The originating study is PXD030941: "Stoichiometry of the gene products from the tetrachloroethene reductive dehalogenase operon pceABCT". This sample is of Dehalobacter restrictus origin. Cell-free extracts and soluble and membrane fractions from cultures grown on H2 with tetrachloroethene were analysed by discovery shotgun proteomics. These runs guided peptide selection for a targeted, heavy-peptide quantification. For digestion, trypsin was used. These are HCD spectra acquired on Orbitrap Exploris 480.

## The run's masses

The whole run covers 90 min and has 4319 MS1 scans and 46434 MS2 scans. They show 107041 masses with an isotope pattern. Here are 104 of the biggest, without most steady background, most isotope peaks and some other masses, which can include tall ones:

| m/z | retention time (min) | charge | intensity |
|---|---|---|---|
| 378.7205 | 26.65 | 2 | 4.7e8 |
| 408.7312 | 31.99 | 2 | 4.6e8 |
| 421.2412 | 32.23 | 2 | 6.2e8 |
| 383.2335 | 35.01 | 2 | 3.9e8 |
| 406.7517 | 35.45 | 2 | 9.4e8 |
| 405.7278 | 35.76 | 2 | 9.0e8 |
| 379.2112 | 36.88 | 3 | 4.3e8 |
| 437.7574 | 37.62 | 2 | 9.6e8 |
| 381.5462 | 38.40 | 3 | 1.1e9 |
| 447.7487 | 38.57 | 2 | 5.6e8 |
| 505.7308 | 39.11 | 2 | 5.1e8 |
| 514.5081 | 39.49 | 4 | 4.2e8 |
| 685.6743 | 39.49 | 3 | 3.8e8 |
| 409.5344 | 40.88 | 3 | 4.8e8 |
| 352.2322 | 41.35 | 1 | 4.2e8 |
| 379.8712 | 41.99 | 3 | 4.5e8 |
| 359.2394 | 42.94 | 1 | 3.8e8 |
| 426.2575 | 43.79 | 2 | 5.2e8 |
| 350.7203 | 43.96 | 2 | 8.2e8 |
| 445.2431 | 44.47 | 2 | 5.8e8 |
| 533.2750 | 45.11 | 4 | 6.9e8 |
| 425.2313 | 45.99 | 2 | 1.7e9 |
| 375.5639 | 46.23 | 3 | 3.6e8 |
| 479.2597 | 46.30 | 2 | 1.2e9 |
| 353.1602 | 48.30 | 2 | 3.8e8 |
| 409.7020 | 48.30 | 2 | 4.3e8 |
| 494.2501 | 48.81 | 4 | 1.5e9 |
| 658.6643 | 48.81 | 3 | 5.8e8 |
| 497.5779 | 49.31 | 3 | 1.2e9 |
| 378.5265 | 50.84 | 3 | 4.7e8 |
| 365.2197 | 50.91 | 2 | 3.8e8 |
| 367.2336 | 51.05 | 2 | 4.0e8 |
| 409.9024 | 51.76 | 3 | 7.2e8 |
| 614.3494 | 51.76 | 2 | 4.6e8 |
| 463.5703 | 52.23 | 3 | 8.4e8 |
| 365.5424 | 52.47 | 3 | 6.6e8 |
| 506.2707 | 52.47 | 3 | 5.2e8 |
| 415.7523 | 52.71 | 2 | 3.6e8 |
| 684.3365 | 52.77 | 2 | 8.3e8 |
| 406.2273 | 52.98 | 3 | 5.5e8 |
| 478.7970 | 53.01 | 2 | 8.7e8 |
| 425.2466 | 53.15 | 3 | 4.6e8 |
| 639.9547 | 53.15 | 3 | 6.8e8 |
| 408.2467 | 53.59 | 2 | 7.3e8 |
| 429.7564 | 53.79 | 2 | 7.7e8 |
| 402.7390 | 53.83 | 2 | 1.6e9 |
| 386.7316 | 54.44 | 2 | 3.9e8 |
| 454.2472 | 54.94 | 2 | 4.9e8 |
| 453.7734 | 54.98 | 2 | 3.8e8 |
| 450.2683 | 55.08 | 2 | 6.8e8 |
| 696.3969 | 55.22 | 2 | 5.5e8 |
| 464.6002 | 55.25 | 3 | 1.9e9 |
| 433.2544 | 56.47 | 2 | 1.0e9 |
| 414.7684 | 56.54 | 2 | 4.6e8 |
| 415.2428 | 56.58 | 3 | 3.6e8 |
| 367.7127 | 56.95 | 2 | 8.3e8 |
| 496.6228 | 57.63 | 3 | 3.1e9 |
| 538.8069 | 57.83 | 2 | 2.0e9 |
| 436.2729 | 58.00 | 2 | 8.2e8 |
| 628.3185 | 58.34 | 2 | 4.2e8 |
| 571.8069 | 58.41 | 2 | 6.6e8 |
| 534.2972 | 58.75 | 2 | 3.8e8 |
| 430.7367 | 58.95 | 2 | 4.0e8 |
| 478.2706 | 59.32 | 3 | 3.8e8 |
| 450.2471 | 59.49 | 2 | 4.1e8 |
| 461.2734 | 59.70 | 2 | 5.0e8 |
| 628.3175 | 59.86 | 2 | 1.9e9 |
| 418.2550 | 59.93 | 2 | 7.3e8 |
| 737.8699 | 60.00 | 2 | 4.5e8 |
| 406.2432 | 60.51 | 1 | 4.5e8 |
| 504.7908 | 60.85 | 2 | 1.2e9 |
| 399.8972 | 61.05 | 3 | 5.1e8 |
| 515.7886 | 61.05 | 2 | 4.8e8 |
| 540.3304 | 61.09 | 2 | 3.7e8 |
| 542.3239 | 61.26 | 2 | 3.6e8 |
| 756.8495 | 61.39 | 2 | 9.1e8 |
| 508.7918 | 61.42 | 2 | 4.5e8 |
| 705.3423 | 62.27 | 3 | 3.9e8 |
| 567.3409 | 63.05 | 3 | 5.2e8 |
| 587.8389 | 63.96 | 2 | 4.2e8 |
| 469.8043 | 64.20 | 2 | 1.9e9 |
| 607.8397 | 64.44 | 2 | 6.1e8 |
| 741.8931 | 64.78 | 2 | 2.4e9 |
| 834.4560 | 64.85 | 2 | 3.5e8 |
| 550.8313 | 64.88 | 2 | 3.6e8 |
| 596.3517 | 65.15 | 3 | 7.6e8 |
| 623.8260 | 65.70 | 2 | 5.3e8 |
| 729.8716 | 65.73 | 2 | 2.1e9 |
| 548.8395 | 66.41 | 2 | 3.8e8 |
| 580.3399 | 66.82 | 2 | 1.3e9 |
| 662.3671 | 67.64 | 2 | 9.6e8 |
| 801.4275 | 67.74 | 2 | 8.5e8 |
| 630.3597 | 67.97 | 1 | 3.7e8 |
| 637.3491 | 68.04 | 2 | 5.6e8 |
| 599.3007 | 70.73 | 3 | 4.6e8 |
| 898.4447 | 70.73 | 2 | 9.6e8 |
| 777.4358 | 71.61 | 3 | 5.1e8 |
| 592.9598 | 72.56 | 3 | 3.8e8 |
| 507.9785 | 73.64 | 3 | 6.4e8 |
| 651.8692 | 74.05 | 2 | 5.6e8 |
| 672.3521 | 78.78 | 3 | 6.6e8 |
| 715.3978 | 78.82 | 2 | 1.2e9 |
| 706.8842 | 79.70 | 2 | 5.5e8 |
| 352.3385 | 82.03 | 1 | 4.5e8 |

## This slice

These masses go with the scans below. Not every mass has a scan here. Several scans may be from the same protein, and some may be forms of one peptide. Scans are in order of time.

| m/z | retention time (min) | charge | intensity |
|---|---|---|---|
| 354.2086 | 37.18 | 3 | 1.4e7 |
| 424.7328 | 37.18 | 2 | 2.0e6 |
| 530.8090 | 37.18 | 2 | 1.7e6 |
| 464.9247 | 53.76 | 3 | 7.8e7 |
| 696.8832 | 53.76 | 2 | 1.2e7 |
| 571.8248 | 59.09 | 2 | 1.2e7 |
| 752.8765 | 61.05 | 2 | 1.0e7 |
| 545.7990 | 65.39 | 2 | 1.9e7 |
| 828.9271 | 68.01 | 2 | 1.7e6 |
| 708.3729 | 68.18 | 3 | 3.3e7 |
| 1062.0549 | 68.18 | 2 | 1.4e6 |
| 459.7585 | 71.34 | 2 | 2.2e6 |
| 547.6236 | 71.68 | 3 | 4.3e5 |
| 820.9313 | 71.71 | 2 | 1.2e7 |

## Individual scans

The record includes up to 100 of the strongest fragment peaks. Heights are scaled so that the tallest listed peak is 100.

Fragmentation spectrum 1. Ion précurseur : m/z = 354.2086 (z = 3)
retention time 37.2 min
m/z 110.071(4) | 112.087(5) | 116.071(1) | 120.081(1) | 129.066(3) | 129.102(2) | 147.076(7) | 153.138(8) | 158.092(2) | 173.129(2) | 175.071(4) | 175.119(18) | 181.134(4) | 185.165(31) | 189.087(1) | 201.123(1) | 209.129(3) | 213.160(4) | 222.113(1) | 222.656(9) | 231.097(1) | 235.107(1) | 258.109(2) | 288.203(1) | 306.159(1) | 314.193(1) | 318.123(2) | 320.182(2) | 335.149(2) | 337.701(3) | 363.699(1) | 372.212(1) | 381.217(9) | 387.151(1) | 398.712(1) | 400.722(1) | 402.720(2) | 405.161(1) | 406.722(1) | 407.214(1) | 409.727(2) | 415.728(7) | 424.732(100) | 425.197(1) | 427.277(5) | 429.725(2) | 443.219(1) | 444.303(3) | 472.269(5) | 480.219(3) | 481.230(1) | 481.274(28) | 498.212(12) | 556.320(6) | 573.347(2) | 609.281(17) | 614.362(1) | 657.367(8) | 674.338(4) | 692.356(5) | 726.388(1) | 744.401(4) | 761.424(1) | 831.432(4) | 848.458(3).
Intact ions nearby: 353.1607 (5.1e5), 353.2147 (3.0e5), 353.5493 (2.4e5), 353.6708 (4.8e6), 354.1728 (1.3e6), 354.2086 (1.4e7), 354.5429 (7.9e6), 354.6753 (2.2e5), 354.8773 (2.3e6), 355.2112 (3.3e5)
Peptide: VISSTEIRR
Chance of being right: 99%
Runners-up: none found
Protein: Riboflavin biosynthesis protein (GQ588_05930, A0A857DHP4)
Peak annotations: imm. R-NH3 = 112.087, int. SS-CO = 147.076, y1-NH3 = 158.092, int. IS-CO = 173.129, int. SS = 175.071, y1 = 175.119, a2 = 185.165, int. ST = 189.087, int. IS = 201.123, b2 = 213.160, y3 2+ = 222.656, int. TE = 231.097, y2-NH3 = 314.193, y5 2+ = 337.701, y6-H2O 2+ = 372.212, y6 2+ = 381.217, int. SSTE = 405.161, y7-H2O 2+ = 415.728, y7 2+ = 424.732, y3-NH3 = 427.277, y3 = 444.303, y8-H2O 2+ = 472.269, y8 2+ = 481.274, y4-NH3 = 556.320, y4 = 573.347, y5-NH3 = 657.367, y6-NH3 = 744.401, y6 = 761.424, y7-NH3 = 831.432, y7 = 848.458

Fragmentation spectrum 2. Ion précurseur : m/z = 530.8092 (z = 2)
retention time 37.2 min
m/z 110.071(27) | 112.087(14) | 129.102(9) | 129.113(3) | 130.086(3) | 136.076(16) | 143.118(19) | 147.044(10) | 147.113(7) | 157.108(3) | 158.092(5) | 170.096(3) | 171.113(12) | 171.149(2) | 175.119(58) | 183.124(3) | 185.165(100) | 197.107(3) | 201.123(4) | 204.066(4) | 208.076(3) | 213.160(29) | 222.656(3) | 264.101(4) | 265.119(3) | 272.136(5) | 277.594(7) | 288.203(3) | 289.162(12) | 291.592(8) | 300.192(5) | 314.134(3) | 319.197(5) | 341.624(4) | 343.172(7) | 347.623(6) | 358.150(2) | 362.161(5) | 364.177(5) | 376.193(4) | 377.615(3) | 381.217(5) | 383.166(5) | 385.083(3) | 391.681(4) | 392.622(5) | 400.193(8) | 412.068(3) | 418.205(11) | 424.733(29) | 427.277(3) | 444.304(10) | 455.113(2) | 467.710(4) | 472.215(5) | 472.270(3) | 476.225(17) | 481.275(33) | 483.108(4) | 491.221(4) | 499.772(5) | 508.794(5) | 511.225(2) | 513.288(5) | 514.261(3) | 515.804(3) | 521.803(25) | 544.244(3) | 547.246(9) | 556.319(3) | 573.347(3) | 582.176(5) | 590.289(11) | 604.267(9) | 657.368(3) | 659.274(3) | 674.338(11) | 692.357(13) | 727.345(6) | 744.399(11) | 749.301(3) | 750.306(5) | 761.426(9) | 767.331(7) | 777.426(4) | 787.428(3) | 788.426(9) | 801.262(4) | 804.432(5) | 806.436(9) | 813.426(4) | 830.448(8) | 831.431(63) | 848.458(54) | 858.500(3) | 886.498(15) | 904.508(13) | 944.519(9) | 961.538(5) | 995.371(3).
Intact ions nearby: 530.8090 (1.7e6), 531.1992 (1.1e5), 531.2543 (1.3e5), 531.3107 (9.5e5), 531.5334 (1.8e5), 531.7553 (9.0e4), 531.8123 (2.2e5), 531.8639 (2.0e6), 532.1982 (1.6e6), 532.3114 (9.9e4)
The same neutral mass as scan 1, in a different charge state and at about the same time. Recurring here: scan 1's y1, y3, y4, y6, y6 2+, y7, y7 2+ and y8 2+.
Peptide: VISSTEIRR
Chance of being right: 99%
Runners-up: none found
Protein: Riboflavin biosynthesis protein (GQ588_05930, A0A857DHP4)
Peak annotations: imm. R-NH3 = 112.087, imm. R = 129.113, y1-H2O = 157.108, y1-NH3 = 158.092, y1 = 175.119, a2 = 185.165, int. IS = 201.123, b2 = 213.160, b3 = 300.192, y6 2+ = 381.217, y7 2+ = 424.733, y3-NH3 = 427.277, y3 = 444.304, y8-H2O 2+ = 472.270, y8 2+ = 481.275, precursor-H2O 2+ = 521.803, y4-NH3 = 556.319, y4 = 573.347, y5-NH3 = 657.368, y6-NH3 = 744.399, y6 = 761.426, y7-H2O = 830.448, y7-NH3 = 831.431, y7 = 848.458, a8 = 858.500, b8 = 886.498, y8-NH3 = 944.519, y8 = 961.538

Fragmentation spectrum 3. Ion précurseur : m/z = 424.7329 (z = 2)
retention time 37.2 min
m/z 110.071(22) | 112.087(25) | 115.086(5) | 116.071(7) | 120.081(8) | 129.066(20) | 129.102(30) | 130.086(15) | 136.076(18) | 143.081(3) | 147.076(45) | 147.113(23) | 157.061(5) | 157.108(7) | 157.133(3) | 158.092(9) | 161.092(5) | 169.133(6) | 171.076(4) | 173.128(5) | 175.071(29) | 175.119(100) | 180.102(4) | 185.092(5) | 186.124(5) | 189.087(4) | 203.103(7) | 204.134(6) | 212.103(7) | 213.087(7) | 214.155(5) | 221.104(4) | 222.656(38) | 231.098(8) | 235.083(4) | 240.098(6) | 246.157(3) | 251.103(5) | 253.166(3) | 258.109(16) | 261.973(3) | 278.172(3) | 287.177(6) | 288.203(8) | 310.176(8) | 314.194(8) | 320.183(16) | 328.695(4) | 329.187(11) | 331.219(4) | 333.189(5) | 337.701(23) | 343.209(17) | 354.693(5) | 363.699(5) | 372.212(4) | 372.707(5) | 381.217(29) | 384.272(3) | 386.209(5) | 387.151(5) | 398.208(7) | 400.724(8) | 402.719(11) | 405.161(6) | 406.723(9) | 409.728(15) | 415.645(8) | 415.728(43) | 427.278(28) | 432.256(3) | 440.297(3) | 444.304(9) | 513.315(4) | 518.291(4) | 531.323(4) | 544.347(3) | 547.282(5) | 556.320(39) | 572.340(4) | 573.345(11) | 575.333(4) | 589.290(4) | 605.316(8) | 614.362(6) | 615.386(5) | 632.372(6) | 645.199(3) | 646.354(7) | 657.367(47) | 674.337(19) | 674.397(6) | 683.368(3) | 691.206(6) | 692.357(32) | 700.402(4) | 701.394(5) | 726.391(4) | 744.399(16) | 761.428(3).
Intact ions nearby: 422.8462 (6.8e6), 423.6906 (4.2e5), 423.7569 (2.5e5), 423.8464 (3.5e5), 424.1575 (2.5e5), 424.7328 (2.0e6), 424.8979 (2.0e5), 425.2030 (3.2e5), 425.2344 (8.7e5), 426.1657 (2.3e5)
Compared with scan 2, this peptide measures about 212.15 Da lighter. The two peak together, so the shorter may have broken off the longer in the ion source. Shared peaks include scan 2's y1, y3, y4, y6 and y6 2+.
Peptide: SSTEIRR
Chance of being right: 99%
Runners-up: none found
Protein: Riboflavin biosynthesis protein (GQ588_05930, A0A857DHP4)
Peak annotations: imm. R-NH3 = 112.087, a2 = 147.076, b2-H2O = 157.061, y1-H2O = 157.108, y1-NH3 = 158.092, int. ST-CO = 161.092, int. ST-H2O = 171.076, b2 = 175.071, y1 = 175.119, int. ST = 189.087, int. TE-CO = 203.103, int. TE-H2O = 213.087, int. TE = 231.098, b3-H2O = 258.109, y4-H2O 2+ = 278.172, y4 2+ = 287.177, y2-NH3 = 314.194, y5-H2O 2+ = 328.695, y5-NH3 2+ = 329.187, y2 = 331.219, y5 2+ = 337.701, y6-H2O 2+ = 372.212, y6-NH3 2+ = 372.707, y6 2+ = 381.217, b4-H2O = 387.151, b4 = 405.161, precursor-H2O 2+ = 415.728, y3-NH3 = 427.278, y3 = 444.304, y4-NH3 = 556.320, y4 = 573.345, y5-NH3 = 657.367, y5 = 674.397, y6-NH3 = 744.399, y6 = 761.428

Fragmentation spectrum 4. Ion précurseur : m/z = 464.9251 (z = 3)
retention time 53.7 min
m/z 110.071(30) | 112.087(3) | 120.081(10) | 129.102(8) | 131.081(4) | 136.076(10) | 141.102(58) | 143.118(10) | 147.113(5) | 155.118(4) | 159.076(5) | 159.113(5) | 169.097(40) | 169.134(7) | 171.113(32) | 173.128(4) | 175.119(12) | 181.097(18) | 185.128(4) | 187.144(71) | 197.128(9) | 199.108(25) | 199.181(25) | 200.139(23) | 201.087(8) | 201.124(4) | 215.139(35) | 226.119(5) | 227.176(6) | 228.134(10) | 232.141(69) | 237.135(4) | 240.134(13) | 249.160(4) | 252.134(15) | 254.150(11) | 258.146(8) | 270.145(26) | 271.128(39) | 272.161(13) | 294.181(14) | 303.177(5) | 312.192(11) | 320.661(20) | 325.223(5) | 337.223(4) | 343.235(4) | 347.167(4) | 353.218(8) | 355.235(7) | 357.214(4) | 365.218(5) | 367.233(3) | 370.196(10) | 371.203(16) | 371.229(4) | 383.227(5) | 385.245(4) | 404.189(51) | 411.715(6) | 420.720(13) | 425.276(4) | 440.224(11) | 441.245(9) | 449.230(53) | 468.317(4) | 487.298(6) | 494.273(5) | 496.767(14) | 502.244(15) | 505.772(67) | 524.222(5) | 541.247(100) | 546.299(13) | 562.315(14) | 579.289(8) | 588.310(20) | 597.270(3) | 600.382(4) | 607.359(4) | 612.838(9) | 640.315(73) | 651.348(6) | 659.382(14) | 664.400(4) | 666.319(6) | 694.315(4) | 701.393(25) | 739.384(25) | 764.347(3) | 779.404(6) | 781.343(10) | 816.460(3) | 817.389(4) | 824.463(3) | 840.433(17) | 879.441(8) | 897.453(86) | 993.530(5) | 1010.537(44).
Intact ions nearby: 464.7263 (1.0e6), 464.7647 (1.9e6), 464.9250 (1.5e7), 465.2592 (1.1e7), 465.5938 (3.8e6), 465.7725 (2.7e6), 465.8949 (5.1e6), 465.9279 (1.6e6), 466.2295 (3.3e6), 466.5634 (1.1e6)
Peptide: APTIIGTVVHGDGR
Chance of being right: 99%
Runners-up: none found
Protein: Riboflavin biosynthesis protein (GQ588_05930, A0A857DHP4)
Peak annotations: imm. H = 110.071, imm. R-NH3 = 112.087, int. GT-CO = 131.081, a2 = 141.102, int. IG-CO = 143.118, int. GT = 159.076, b2 = 169.097, int. IG = 171.113, int. TV-CO = 173.128, y1 = 175.119, int. PT-H2O = 181.097, int. TI-CO = 187.144, int. TI-H2O = 197.128, int. PT = 199.108, int. II-CO = 199.181, int. TV = 201.124, int. TI = 215.139, int. II = 227.176, y2 = 232.141, int. VH = 237.135, int. GTV-H2O = 240.134, b3-H2O = 252.134, int. IGT-H2O = 254.150, int. GTV = 258.146, b3 = 270.145, y5 2+ = 271.128, int. IGT = 272.161, int. PTI-H2O = 294.181, int. PTI = 312.192, y6 2+ = 320.661, y3 = 347.167, a4 = 355.235, int. GTVV = 357.214, b4-H2O = 365.218, y7 2+ = 370.196, int. IGTV = 371.229, b4 = 383.227, int. TIIG = 385.245, y4 = 404.189, y8-H2O 2+ = 411.715, y8 2+ = 420.720, int. PTII = 425.276, y9-H2O 2+ = 440.224, y13 3+ = 441.245, y9 2+ = 449.230, y10-H2O 2+ = 496.767, y10 2+ = 505.772, y5-NH3 = 524.222, y5 = 541.247, y11 2+ = 562.315, y12 2+ = 612.838, y6 = 640.315, y7 = 739.384, y8 = 840.433, y9-H2O = 879.441, y9 = 897.453, y10 = 1010.537
Likely co-fragmented peptide: RVDMISDFEQR, 3+, precursor 465.89. Ions: y2 = 303.177, b3 = 371.203, b4 = 502.244, y4 = 579.289, y5 = 694.315, y6 = 781.343, b7 = 817.389

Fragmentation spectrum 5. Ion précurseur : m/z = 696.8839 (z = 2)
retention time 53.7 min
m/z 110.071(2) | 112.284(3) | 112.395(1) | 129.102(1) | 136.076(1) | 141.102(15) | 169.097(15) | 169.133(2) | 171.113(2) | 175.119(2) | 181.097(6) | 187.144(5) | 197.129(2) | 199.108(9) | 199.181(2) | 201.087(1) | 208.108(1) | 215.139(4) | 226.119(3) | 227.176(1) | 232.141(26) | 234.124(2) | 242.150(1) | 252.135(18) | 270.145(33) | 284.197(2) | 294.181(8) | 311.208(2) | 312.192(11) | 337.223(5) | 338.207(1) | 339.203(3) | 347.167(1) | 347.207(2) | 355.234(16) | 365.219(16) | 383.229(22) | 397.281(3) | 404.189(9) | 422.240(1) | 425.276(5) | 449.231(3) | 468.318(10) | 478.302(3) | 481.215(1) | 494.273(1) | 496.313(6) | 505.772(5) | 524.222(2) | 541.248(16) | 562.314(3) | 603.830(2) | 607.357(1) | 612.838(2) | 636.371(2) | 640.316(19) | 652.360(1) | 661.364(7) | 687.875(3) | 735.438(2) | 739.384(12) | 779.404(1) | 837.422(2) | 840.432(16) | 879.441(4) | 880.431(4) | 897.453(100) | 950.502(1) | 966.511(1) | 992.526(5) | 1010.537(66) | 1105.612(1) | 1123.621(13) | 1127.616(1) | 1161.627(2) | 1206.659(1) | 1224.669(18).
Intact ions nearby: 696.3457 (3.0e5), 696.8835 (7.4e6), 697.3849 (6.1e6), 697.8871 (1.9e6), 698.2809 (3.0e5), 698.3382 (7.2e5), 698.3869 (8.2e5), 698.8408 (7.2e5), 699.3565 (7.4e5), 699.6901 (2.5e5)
Same neutral mass as scan 4, in a different charge state and at about the same time. Recurring here: scan 4's y7, y8, y9, y9 2+, y10, y10 2+, y11 2+ and y12 2+.
Peptide: APTIIGTVVHGDGR
Chance of being right: 99%
Runners-up: none found
Protein: Riboflavin biosynthesis protein (GQ588_05930, A0A857DHP4)
Peak annotations: imm. H = 110.071, a2 = 141.102, b2 = 169.097, int. IG = 171.113, y1 = 175.119, int. PT-H2O = 181.097, int. TI-CO = 187.144, int. TI-H2O = 197.129, int. PT = 199.108, int. II-CO = 199.181, int. TI = 215.139, int. II = 227.176, y2 = 232.141, a3 = 242.150, b3-H2O = 252.135, b3 = 270.145, int. IIG = 284.197, int. PTI-H2O = 294.181, int. PTI = 312.192, y3 = 347.167, a4 = 355.234, b4-H2O = 365.219, b4 = 383.229, y4 = 404.189, int. PTII = 425.276, y9 2+ = 449.231, a5 = 468.318, b5-H2O = 478.302, b5 = 496.313, y10 2+ = 505.772, y5-NH3 = 524.222, y5 = 541.248, y11 2+ = 562.314, y12-H2O 2+ = 603.830, y12 2+ = 612.838, b7-H2O = 636.371, y6 = 640.316, y13-H2O 2+ = 652.360, y13 2+ = 661.364, precursor-H2O 2+ = 687.875, b8-H2O = 735.438, y7 = 739.384, y8 = 840.432, y9-H2O = 879.441, y9-NH3 = 880.431, y9 = 897.453, y10-H2O = 992.526, y10 = 1010.537, y11-H2O = 1105.612, y11 = 1123.621, b12 = 1161.627, y12-H2O = 1206.659, y12 = 1224.669

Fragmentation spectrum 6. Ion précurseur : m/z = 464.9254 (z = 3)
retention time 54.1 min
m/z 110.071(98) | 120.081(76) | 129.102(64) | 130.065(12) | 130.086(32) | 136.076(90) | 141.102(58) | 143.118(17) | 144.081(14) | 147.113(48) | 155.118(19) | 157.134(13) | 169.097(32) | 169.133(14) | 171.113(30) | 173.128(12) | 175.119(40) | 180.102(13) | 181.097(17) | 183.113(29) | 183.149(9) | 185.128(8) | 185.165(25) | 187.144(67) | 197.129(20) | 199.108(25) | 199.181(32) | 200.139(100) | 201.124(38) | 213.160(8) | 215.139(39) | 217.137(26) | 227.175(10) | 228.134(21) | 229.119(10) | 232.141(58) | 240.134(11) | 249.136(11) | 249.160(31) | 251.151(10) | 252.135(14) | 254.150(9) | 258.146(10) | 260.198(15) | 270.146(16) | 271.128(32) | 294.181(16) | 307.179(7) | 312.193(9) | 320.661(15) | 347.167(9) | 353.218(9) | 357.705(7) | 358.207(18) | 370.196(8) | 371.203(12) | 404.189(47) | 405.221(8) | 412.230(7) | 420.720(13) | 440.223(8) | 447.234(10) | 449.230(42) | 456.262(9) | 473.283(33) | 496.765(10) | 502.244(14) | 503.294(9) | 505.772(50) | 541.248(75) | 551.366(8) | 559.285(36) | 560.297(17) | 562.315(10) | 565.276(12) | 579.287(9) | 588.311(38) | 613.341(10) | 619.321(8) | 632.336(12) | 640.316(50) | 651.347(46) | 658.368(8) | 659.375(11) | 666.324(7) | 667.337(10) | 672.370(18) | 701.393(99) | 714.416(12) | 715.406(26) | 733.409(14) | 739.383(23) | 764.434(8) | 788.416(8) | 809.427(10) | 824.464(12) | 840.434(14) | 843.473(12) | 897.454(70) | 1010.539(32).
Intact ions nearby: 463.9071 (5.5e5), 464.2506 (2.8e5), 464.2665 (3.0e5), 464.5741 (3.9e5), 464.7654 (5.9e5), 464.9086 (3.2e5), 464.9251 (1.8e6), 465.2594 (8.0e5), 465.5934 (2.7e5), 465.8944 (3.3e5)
Same precursor as scan 4 and at about the same time. Recurring here: that scan's y7 2+, y8, y8 2+, y9, y9 2+, y10, y10 2+ and y11 2+.
Peptide: APTIIGTVVHGDGR
Chance of being right: 99%
Runners-up: none found
Protein: Riboflavin biosynthesis protein (GQ588_05930, A0A857DHP4)
Peak annotations: imm. H = 110.071, a2 = 141.102, b2 = 169.097, y1 = 175.119, y2 = 232.141, int. GTV-H2O = 240.134, b3-H2O = 252.135, int. GTV = 258.146, b3 = 270.146, y5 2+ = 271.128, int. PTI-H2O = 294.181, int. PTI = 312.193, y6 2+ = 320.661, y3 = 347.167, y7 2+ = 370.196, y4 = 404.189, y8 2+ = 420.720, y9-H2O 2+ = 440.223, y9 2+ = 449.230, y10-H2O 2+ = 496.765, y10 2+ = 505.772, y5 = 541.248, y11 2+ = 562.315, y6 = 640.316, y7 = 739.383, y8 = 840.434, y9 = 897.454, y10 = 1010.539

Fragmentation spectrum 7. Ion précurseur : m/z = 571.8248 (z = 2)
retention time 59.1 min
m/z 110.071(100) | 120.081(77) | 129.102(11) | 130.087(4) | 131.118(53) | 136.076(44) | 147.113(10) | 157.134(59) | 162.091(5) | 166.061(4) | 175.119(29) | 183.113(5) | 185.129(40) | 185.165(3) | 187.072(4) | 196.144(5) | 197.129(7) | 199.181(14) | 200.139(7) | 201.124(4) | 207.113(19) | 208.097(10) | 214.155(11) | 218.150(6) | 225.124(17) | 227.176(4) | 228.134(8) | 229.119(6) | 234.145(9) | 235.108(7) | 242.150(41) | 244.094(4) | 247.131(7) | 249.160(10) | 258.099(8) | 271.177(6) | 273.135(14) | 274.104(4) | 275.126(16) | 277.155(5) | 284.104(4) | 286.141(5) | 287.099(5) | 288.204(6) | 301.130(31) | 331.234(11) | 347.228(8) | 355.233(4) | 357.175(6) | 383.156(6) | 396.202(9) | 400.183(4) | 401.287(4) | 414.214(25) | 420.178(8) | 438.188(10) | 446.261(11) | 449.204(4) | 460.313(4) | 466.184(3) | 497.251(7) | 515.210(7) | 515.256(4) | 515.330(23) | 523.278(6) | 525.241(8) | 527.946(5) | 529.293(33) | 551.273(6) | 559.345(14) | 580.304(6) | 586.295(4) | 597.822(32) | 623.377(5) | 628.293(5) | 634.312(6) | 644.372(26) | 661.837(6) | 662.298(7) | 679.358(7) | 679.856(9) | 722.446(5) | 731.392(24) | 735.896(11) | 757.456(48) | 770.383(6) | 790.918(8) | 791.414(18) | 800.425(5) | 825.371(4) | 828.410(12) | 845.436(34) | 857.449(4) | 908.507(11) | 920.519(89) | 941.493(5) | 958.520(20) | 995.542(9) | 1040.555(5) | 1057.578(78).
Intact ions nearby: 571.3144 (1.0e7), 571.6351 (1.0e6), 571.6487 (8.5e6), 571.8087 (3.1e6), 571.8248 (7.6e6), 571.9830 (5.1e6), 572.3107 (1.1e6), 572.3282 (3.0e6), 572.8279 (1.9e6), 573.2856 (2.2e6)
Peptide: ALLNGDIDLAK
Chance of being right: 99%
Runners-up: none found
Protein: Riboflavin biosynthesis protein (GQ588_05930, A0A857DHP4)
Peak annotations: y1-H2O = 129.102, y1-NH3 = 130.087, y1 = 147.113, a2 = 157.134, b2 = 185.129, y2-H2O = 200.139, y2-NH3 = 201.124, y2 = 218.150, y3 = 331.234, y8-H2O 2+ = 414.214, y4 = 446.261, y5 = 559.345, y7 = 731.392, y8-NH3 = 828.410, y8 = 845.436, y9-NH3 = 941.493, y9 = 958.520
Likely co-fragmented peptide: LQIYHHYLENILR, 3+, precursor 571.31. Ions: y1 = 175.119, b2 = 242.150, y2 = 288.204, b3 = 355.233, y3 = 401.287, y4 = 515.330, y5 = 644.372, y6 = 757.456, y7 = 920.519, y8 = 1057.578

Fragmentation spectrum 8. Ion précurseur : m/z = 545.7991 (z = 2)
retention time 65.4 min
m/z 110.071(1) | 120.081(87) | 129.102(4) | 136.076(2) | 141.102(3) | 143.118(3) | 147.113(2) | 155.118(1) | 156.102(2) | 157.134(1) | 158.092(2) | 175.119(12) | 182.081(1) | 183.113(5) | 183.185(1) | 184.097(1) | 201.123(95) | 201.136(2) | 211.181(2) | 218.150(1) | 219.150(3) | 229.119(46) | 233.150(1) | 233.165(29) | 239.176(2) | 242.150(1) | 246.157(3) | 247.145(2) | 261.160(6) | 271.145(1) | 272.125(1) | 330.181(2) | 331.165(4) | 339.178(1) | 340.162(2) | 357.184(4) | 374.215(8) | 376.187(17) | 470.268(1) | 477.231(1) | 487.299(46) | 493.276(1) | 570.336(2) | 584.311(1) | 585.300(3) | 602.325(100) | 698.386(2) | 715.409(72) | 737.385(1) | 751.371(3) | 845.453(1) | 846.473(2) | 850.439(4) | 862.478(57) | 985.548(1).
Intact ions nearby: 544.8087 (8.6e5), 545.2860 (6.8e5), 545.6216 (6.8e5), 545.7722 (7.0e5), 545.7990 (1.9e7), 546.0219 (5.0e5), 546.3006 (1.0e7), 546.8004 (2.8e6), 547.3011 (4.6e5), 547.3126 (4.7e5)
Peptide: DLFIDIQAR
Chance of being right: 99%
Runners-up: none found
Protein: Riboflavin biosynthesis protein (GQ588_05930, A0A857DHP4)
Peak annotations: imm. F = 120.081, y1-NH3 = 158.092, y1 = 175.119, a2 = 201.123, b2 = 229.119, int. LF-CO = 233.165, int. IQ = 242.150, y2 = 246.157, int. LF = 261.160, y3 = 374.215, b3 = 376.187, y4-NH3 = 470.268, y4 = 487.299, y5-H2O = 584.311, y5-NH3 = 585.300, y5 = 602.325, y6-NH3 = 698.386, y6 = 715.409, y7 = 862.478

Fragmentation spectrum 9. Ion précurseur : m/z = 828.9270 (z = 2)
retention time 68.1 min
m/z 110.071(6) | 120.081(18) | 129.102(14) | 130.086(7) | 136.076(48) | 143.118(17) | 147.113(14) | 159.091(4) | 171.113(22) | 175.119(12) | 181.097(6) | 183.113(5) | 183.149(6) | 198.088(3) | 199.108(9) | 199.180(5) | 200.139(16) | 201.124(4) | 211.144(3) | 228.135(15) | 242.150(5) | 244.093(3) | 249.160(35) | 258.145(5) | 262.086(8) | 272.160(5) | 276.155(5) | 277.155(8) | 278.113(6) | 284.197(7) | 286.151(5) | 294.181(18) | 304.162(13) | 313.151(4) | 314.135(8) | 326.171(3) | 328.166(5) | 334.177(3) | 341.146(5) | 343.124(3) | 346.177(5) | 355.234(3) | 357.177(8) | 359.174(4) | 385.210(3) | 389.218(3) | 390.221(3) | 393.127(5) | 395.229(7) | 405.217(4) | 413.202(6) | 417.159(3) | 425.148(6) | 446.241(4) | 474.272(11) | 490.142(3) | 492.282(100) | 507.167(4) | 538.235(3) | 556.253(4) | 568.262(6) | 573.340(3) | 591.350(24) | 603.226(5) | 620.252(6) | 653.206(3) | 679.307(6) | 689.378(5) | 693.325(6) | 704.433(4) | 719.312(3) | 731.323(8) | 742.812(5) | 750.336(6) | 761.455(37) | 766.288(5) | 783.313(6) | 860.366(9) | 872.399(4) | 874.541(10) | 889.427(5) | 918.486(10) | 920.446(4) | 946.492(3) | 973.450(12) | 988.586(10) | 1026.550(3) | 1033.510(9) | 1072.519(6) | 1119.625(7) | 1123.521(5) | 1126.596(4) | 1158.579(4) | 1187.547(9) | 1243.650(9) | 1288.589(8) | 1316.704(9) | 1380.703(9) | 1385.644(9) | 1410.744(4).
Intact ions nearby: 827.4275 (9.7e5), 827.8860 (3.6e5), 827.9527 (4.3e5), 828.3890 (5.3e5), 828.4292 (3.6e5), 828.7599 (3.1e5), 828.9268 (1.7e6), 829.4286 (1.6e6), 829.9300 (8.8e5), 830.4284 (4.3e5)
Peptide: IYGGM[Oxidation]MNIGIVPTFK
Chance of being right: 99%
Runners-up: none found
Protein: Riboflavin biosynthesis protein (GQ588_05930, A0A857DHP4)
Peak annotations: imm. F = 120.081, y1-H2O = 129.102, y1-NH3 = 130.086, imm. Y = 136.076, int. IG-CO = 143.118, y1 = 147.113, int. IG = 171.113, int. PT-H2O = 181.097, int. PT = 199.108, int. NI-CO = 200.139, int. NI = 228.135, a2 = 249.160, int. GGM[Oxidation] = 262.086, b2 = 277.155, int. YGG = 278.113, int. IGI = 284.197, y2 = 294.181, int. PTF-H2O = 328.166, b3 = 334.177, int. PTF = 346.177, int. MNI = 359.174, int. M[Oxidation]MN = 393.127, y3 = 395.229, int. YGGM[Oxidation] = 425.148, y4-H2O = 474.272, y4 = 492.282, b5 = 538.235, y5-H2O = 573.340, y5 = 591.350, y6 = 704.433, y7 = 761.455, b7-NH3 = 766.288, b7 = 783.313, y8 = 874.541, b9-CH4SO = 889.427, y9 = 988.586, y10 = 1119.625, y13-CH4SO = 1316.704, y13 = 1380.703

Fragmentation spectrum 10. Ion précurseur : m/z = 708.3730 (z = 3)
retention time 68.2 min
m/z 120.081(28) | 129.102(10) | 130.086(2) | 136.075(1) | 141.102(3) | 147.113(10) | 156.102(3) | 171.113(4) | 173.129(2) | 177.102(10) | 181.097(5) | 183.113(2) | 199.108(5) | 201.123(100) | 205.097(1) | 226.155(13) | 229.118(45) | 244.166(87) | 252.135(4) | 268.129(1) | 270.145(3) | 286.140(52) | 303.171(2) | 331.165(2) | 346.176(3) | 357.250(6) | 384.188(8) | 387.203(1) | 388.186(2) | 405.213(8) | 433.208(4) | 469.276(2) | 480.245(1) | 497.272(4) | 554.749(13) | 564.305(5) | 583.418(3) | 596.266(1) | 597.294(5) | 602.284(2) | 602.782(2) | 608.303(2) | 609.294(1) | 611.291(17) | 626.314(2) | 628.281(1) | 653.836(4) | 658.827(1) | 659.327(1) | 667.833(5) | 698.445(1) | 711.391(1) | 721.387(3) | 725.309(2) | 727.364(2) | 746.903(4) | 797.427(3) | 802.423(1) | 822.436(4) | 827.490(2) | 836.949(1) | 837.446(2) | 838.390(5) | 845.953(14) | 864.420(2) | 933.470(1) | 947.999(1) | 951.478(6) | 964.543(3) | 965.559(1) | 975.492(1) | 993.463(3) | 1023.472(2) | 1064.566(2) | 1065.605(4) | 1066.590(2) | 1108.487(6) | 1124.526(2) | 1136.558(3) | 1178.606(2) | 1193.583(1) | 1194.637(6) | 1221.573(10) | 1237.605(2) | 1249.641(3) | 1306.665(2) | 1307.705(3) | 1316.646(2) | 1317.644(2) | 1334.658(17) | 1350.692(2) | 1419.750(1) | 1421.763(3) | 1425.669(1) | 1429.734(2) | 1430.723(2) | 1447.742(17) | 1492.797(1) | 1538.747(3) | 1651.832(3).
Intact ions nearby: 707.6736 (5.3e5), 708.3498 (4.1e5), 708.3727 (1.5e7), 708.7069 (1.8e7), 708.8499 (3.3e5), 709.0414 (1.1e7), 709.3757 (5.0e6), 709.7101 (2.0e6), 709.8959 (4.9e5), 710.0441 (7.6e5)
Peptide: DIGFPTANIETHEDLLIPK
Chance of being right: 99%
Runners-up: none found
Protein: Riboflavin biosynthesis protein (GQ588_05930, A0A857DHP4)
Peak annotations: imm. F = 120.081, y1-H2O = 129.102, y1-NH3 = 130.086, y1 = 147.113, int. IG = 171.113, int. GF-CO = 177.102, int. PT-H2O = 181.097, int. PT = 199.108, a2 = 201.123, int. GF = 205.097, y2-H2O = 226.155, b2 = 229.118, y2 = 244.166, int. PTA-H2O = 252.135, b3-H2O = 268.129, int. PTA = 270.145, b3 = 286.140, int. FPT = 346.176, y3 = 357.250, int. PTAN = 384.188, a4 = 405.213, b4 = 433.208, int. PTANI = 497.272, y5 = 583.418, int. PTANIE = 626.314, y6 = 698.445, y12 2+ = 711.391, y13 2+ = 746.903, y14 2+ = 797.427, y7 = 827.490, y15-H2O 2+ = 836.949, y15-NH3 2+ = 837.446, y15 2+ = 845.953, y17 2+ = 947.999, y8 = 964.543, y10 = 1194.637, y12 = 1421.763, b13 = 1425.669, y13 = 1492.797

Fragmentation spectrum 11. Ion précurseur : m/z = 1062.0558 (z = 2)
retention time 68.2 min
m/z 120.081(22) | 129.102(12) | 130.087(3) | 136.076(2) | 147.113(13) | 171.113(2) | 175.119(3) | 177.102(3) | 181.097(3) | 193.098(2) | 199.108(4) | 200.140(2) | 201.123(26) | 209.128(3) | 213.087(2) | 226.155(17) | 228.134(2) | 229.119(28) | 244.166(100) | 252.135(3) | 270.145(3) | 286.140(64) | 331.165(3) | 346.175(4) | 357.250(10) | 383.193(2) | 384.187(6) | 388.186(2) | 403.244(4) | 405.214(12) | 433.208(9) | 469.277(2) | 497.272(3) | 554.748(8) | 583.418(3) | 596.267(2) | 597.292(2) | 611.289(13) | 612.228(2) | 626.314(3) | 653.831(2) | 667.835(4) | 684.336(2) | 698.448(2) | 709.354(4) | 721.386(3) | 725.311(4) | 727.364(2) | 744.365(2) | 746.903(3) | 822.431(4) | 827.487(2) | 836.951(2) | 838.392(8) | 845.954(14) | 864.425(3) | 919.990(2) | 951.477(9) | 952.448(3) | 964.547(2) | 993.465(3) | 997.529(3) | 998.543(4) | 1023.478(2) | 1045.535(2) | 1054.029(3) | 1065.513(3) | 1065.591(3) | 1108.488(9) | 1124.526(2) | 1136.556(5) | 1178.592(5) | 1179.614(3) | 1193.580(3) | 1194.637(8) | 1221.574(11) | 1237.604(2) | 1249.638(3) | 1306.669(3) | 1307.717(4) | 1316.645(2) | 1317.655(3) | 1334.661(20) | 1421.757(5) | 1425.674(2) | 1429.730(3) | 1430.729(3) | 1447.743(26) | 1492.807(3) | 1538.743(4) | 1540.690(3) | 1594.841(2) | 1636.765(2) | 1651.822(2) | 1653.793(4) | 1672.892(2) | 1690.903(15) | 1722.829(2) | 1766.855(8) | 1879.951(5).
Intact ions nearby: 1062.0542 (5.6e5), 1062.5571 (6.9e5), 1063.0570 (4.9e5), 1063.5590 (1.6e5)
The same neutral mass as scan 10, at another charge and at about the same time. Shared peaks include scan 10's y6, y7, y8, y10, y12, y13, y13 2+ and y15 2+.
Peptide: DIGFPTANIETHEDLLIPK
Chance of being right: 99%
Runners-up: none found
Protein: Riboflavin biosynthesis protein (GQ588_05930, A0A857DHP4)
Peak annotations: imm. F = 120.081, y1-H2O = 129.102, y1-NH3 = 130.087, y1 = 147.113, int. IG = 171.113, int. PT-H2O = 181.097, int. PT = 199.108, int. NI-CO = 200.140, a2 = 201.123, y2-H2O = 226.155, int. NI = 228.134, b2 = 229.119, y2 = 244.166, int. PTA-H2O = 252.135, int. PTA = 270.145, b3 = 286.140, int. FPT = 346.175, y3 = 357.250, int. PTAN = 384.187, a4 = 405.214, b4 = 433.208, int. PTANI = 497.272, y5 = 583.418, int. PTANIE = 626.314, b7-H2O = 684.336, y6 = 698.448, y13 2+ = 746.903, y7 = 827.487, y15-H2O 2+ = 836.951, y15 2+ = 845.954, y8 = 964.547, y9 = 1065.591, y10 = 1194.637, y11 = 1307.717, y12 = 1421.757, b13 = 1425.674, y13 = 1492.807, b14 = 1540.690, y15-H2O = 1672.892, y15 = 1690.903, b16 = 1766.855, b17 = 1879.951

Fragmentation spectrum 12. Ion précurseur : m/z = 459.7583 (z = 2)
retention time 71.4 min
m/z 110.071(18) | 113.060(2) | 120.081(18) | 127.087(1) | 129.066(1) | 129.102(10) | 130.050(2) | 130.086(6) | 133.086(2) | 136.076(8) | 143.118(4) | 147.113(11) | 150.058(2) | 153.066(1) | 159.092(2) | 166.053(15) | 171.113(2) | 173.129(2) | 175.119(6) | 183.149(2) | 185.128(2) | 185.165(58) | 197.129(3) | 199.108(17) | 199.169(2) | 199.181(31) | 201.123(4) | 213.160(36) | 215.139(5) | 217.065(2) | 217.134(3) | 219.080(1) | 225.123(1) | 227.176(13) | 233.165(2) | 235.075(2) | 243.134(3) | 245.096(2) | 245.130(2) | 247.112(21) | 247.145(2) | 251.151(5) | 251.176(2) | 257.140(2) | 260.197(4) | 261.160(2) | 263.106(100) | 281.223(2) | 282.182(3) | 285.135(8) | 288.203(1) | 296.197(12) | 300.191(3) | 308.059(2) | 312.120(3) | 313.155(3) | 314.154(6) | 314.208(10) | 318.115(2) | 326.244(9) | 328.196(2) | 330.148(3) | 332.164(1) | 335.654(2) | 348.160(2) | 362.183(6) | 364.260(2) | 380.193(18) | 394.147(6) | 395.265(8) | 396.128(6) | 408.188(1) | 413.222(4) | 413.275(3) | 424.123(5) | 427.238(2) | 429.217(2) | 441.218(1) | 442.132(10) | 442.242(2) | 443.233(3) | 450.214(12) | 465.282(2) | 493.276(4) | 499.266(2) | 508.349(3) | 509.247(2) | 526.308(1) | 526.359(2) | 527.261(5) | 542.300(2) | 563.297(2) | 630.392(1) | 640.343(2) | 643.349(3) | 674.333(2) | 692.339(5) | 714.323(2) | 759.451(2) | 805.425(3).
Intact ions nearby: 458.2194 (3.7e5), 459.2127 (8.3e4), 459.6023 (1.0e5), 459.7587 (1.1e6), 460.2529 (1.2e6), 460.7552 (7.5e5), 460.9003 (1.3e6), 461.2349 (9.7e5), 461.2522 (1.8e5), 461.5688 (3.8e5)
Peptide: IIEIHFF
Chance of being right: 75%
Runners-up: none found
Protein: Riboflavin biosynthesis protein (GQ588_05930, A0A857DHP4), if the peptide is right
Peak annotations: imm. H = 110.071, imm. F = 120.081, a2 = 199.181, b2 = 227.176, y2 = 313.155, y3 = 450.214, y4 = 563.297, y5-H2O = 674.333, y5 = 692.339, y6 = 805.425

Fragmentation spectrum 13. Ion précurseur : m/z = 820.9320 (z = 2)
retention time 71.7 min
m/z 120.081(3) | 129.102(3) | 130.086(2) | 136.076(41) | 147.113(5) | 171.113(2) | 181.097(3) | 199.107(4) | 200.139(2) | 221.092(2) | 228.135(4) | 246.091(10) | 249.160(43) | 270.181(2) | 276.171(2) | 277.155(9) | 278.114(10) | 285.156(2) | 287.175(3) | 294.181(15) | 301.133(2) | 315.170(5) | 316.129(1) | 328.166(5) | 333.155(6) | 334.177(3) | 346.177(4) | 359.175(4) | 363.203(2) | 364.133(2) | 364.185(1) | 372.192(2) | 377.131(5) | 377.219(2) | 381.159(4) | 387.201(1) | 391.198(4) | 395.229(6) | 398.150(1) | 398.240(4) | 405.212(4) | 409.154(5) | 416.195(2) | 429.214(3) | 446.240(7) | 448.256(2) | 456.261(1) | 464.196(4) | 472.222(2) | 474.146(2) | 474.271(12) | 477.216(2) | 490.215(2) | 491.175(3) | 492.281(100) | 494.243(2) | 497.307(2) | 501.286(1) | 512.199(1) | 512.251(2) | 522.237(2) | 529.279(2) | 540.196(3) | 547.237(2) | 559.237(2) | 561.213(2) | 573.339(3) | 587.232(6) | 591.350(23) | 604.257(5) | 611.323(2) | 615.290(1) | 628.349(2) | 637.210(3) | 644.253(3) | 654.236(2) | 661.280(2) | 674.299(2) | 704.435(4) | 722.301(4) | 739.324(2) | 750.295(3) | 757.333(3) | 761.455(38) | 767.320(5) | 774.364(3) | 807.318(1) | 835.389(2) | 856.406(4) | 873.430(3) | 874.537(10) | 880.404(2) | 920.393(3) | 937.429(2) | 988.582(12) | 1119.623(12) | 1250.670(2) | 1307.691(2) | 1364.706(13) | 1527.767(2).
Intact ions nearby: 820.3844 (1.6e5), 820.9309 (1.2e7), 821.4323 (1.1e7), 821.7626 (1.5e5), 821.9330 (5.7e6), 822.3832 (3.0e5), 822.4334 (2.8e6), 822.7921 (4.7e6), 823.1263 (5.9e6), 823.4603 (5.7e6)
Relative to scan 9, this peptide measures about 15.99 Da lighter. Recurring here: that scan's y3, y4, y5, y6, y7, y8, y9 and y10. Shifted by that mass: scan 9's b5 to 522.237, b7 to 767.320, y13 to 1364.706.
Peptide: IYGGMMNIGIVPTFK
Chance of being right: 99%
Runners-up: none found
Protein: Riboflavin biosynthesis protein (GQ588_05930, A0A857DHP4)
Peak annotations: imm. F = 120.081, y1-H2O = 129.102, y1-NH3 = 130.086, imm. Y = 136.076, y1 = 147.113, int. IG = 171.113, int. PT-H2O = 181.097, int. PT = 199.107, int. NI-CO = 200.139, int. YG = 221.092, int. NI = 228.135, int. MN = 246.091, a2 = 249.160, int. GIV = 270.181, y2-H2O = 276.171, b2 = 277.155, int. YGG = 278.114, int. NIG = 285.156, y2 = 294.181, int. PTF-H2O = 328.166, b3 = 334.177, int. PTF = 346.177, int. MNI = 359.175, a4 = 363.203, int. MMN = 377.131, y3-H2O = 377.219, b4 = 391.198, y3 = 395.229, int. NIGI = 398.240, int. YGGM = 409.154, int. MNIG = 416.195, y4-H2O = 474.271, int. MMNI = 490.215, y4 = 492.281, a5 = 494.243, b5 = 522.237, y5-H2O = 573.339, y5 = 591.350, y6 = 704.435, a7 = 739.324, b7-NH3 = 750.295, y7 = 761.455, b7 = 767.320, y8 = 874.537, b8 = 880.404, b9-NH3 = 920.393, b9 = 937.429, y9 = 988.582, y10 = 1119.623, y11 = 1250.670, y12 = 1307.691, y13 = 1364.706, y14 = 1527.767

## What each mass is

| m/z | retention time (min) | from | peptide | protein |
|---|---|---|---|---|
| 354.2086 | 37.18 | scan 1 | VISSTEIRR | Riboflavin biosynthesis protein (A0A857DHP4) |
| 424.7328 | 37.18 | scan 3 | SSTEIRR | Riboflavin biosynthesis protein (A0A857DHP4) |
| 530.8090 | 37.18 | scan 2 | VISSTEIRR | Riboflavin biosynthesis protein (A0A857DHP4) |
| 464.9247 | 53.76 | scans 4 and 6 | APTIIGTVVHGDGR | Riboflavin biosynthesis protein (A0A857DHP4) |
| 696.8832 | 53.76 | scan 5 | APTIIGTVVHGDGR | Riboflavin biosynthesis protein (A0A857DHP4) |
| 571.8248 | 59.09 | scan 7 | ALLNGDIDLAK | Riboflavin biosynthesis protein (A0A857DHP4) |
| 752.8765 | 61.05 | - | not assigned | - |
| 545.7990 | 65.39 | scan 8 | DLFIDIQAR | Riboflavin biosynthesis protein (A0A857DHP4) |
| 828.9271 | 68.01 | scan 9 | IYGGM[Oxidation]MNIGIVPTFK | Riboflavin biosynthesis protein (A0A857DHP4) |
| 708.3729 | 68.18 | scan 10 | DIGFPTANIETHEDLLIPK | Riboflavin biosynthesis protein (A0A857DHP4) |
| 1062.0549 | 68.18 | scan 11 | DIGFPTANIETHEDLLIPK | Riboflavin biosynthesis protein (A0A857DHP4) |
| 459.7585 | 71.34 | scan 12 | IIEIHFF (uncertain) | Riboflavin biosynthesis protein (A0A857DHP4), if the peptide is right |
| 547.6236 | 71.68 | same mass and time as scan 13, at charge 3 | IYGGMMNIGIVPTFK | Riboflavin biosynthesis protein (A0A857DHP4) |
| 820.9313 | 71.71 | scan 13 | IYGGMMNIGIVPTFK | Riboflavin biosynthesis protein (A0A857DHP4) |

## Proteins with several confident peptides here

- Scans 1, 2, 3, 4, 5, 6, 7, 8, 9, 10, 11 and 13: 7 peptides of Riboflavin biosynthesis protein (GQ588_05930, A0A857DHP4). These scans cover residues 159-178, 184-197, 200-218, 232-246 and 268-276 of its 314 residues. Scan 12 may belong here too.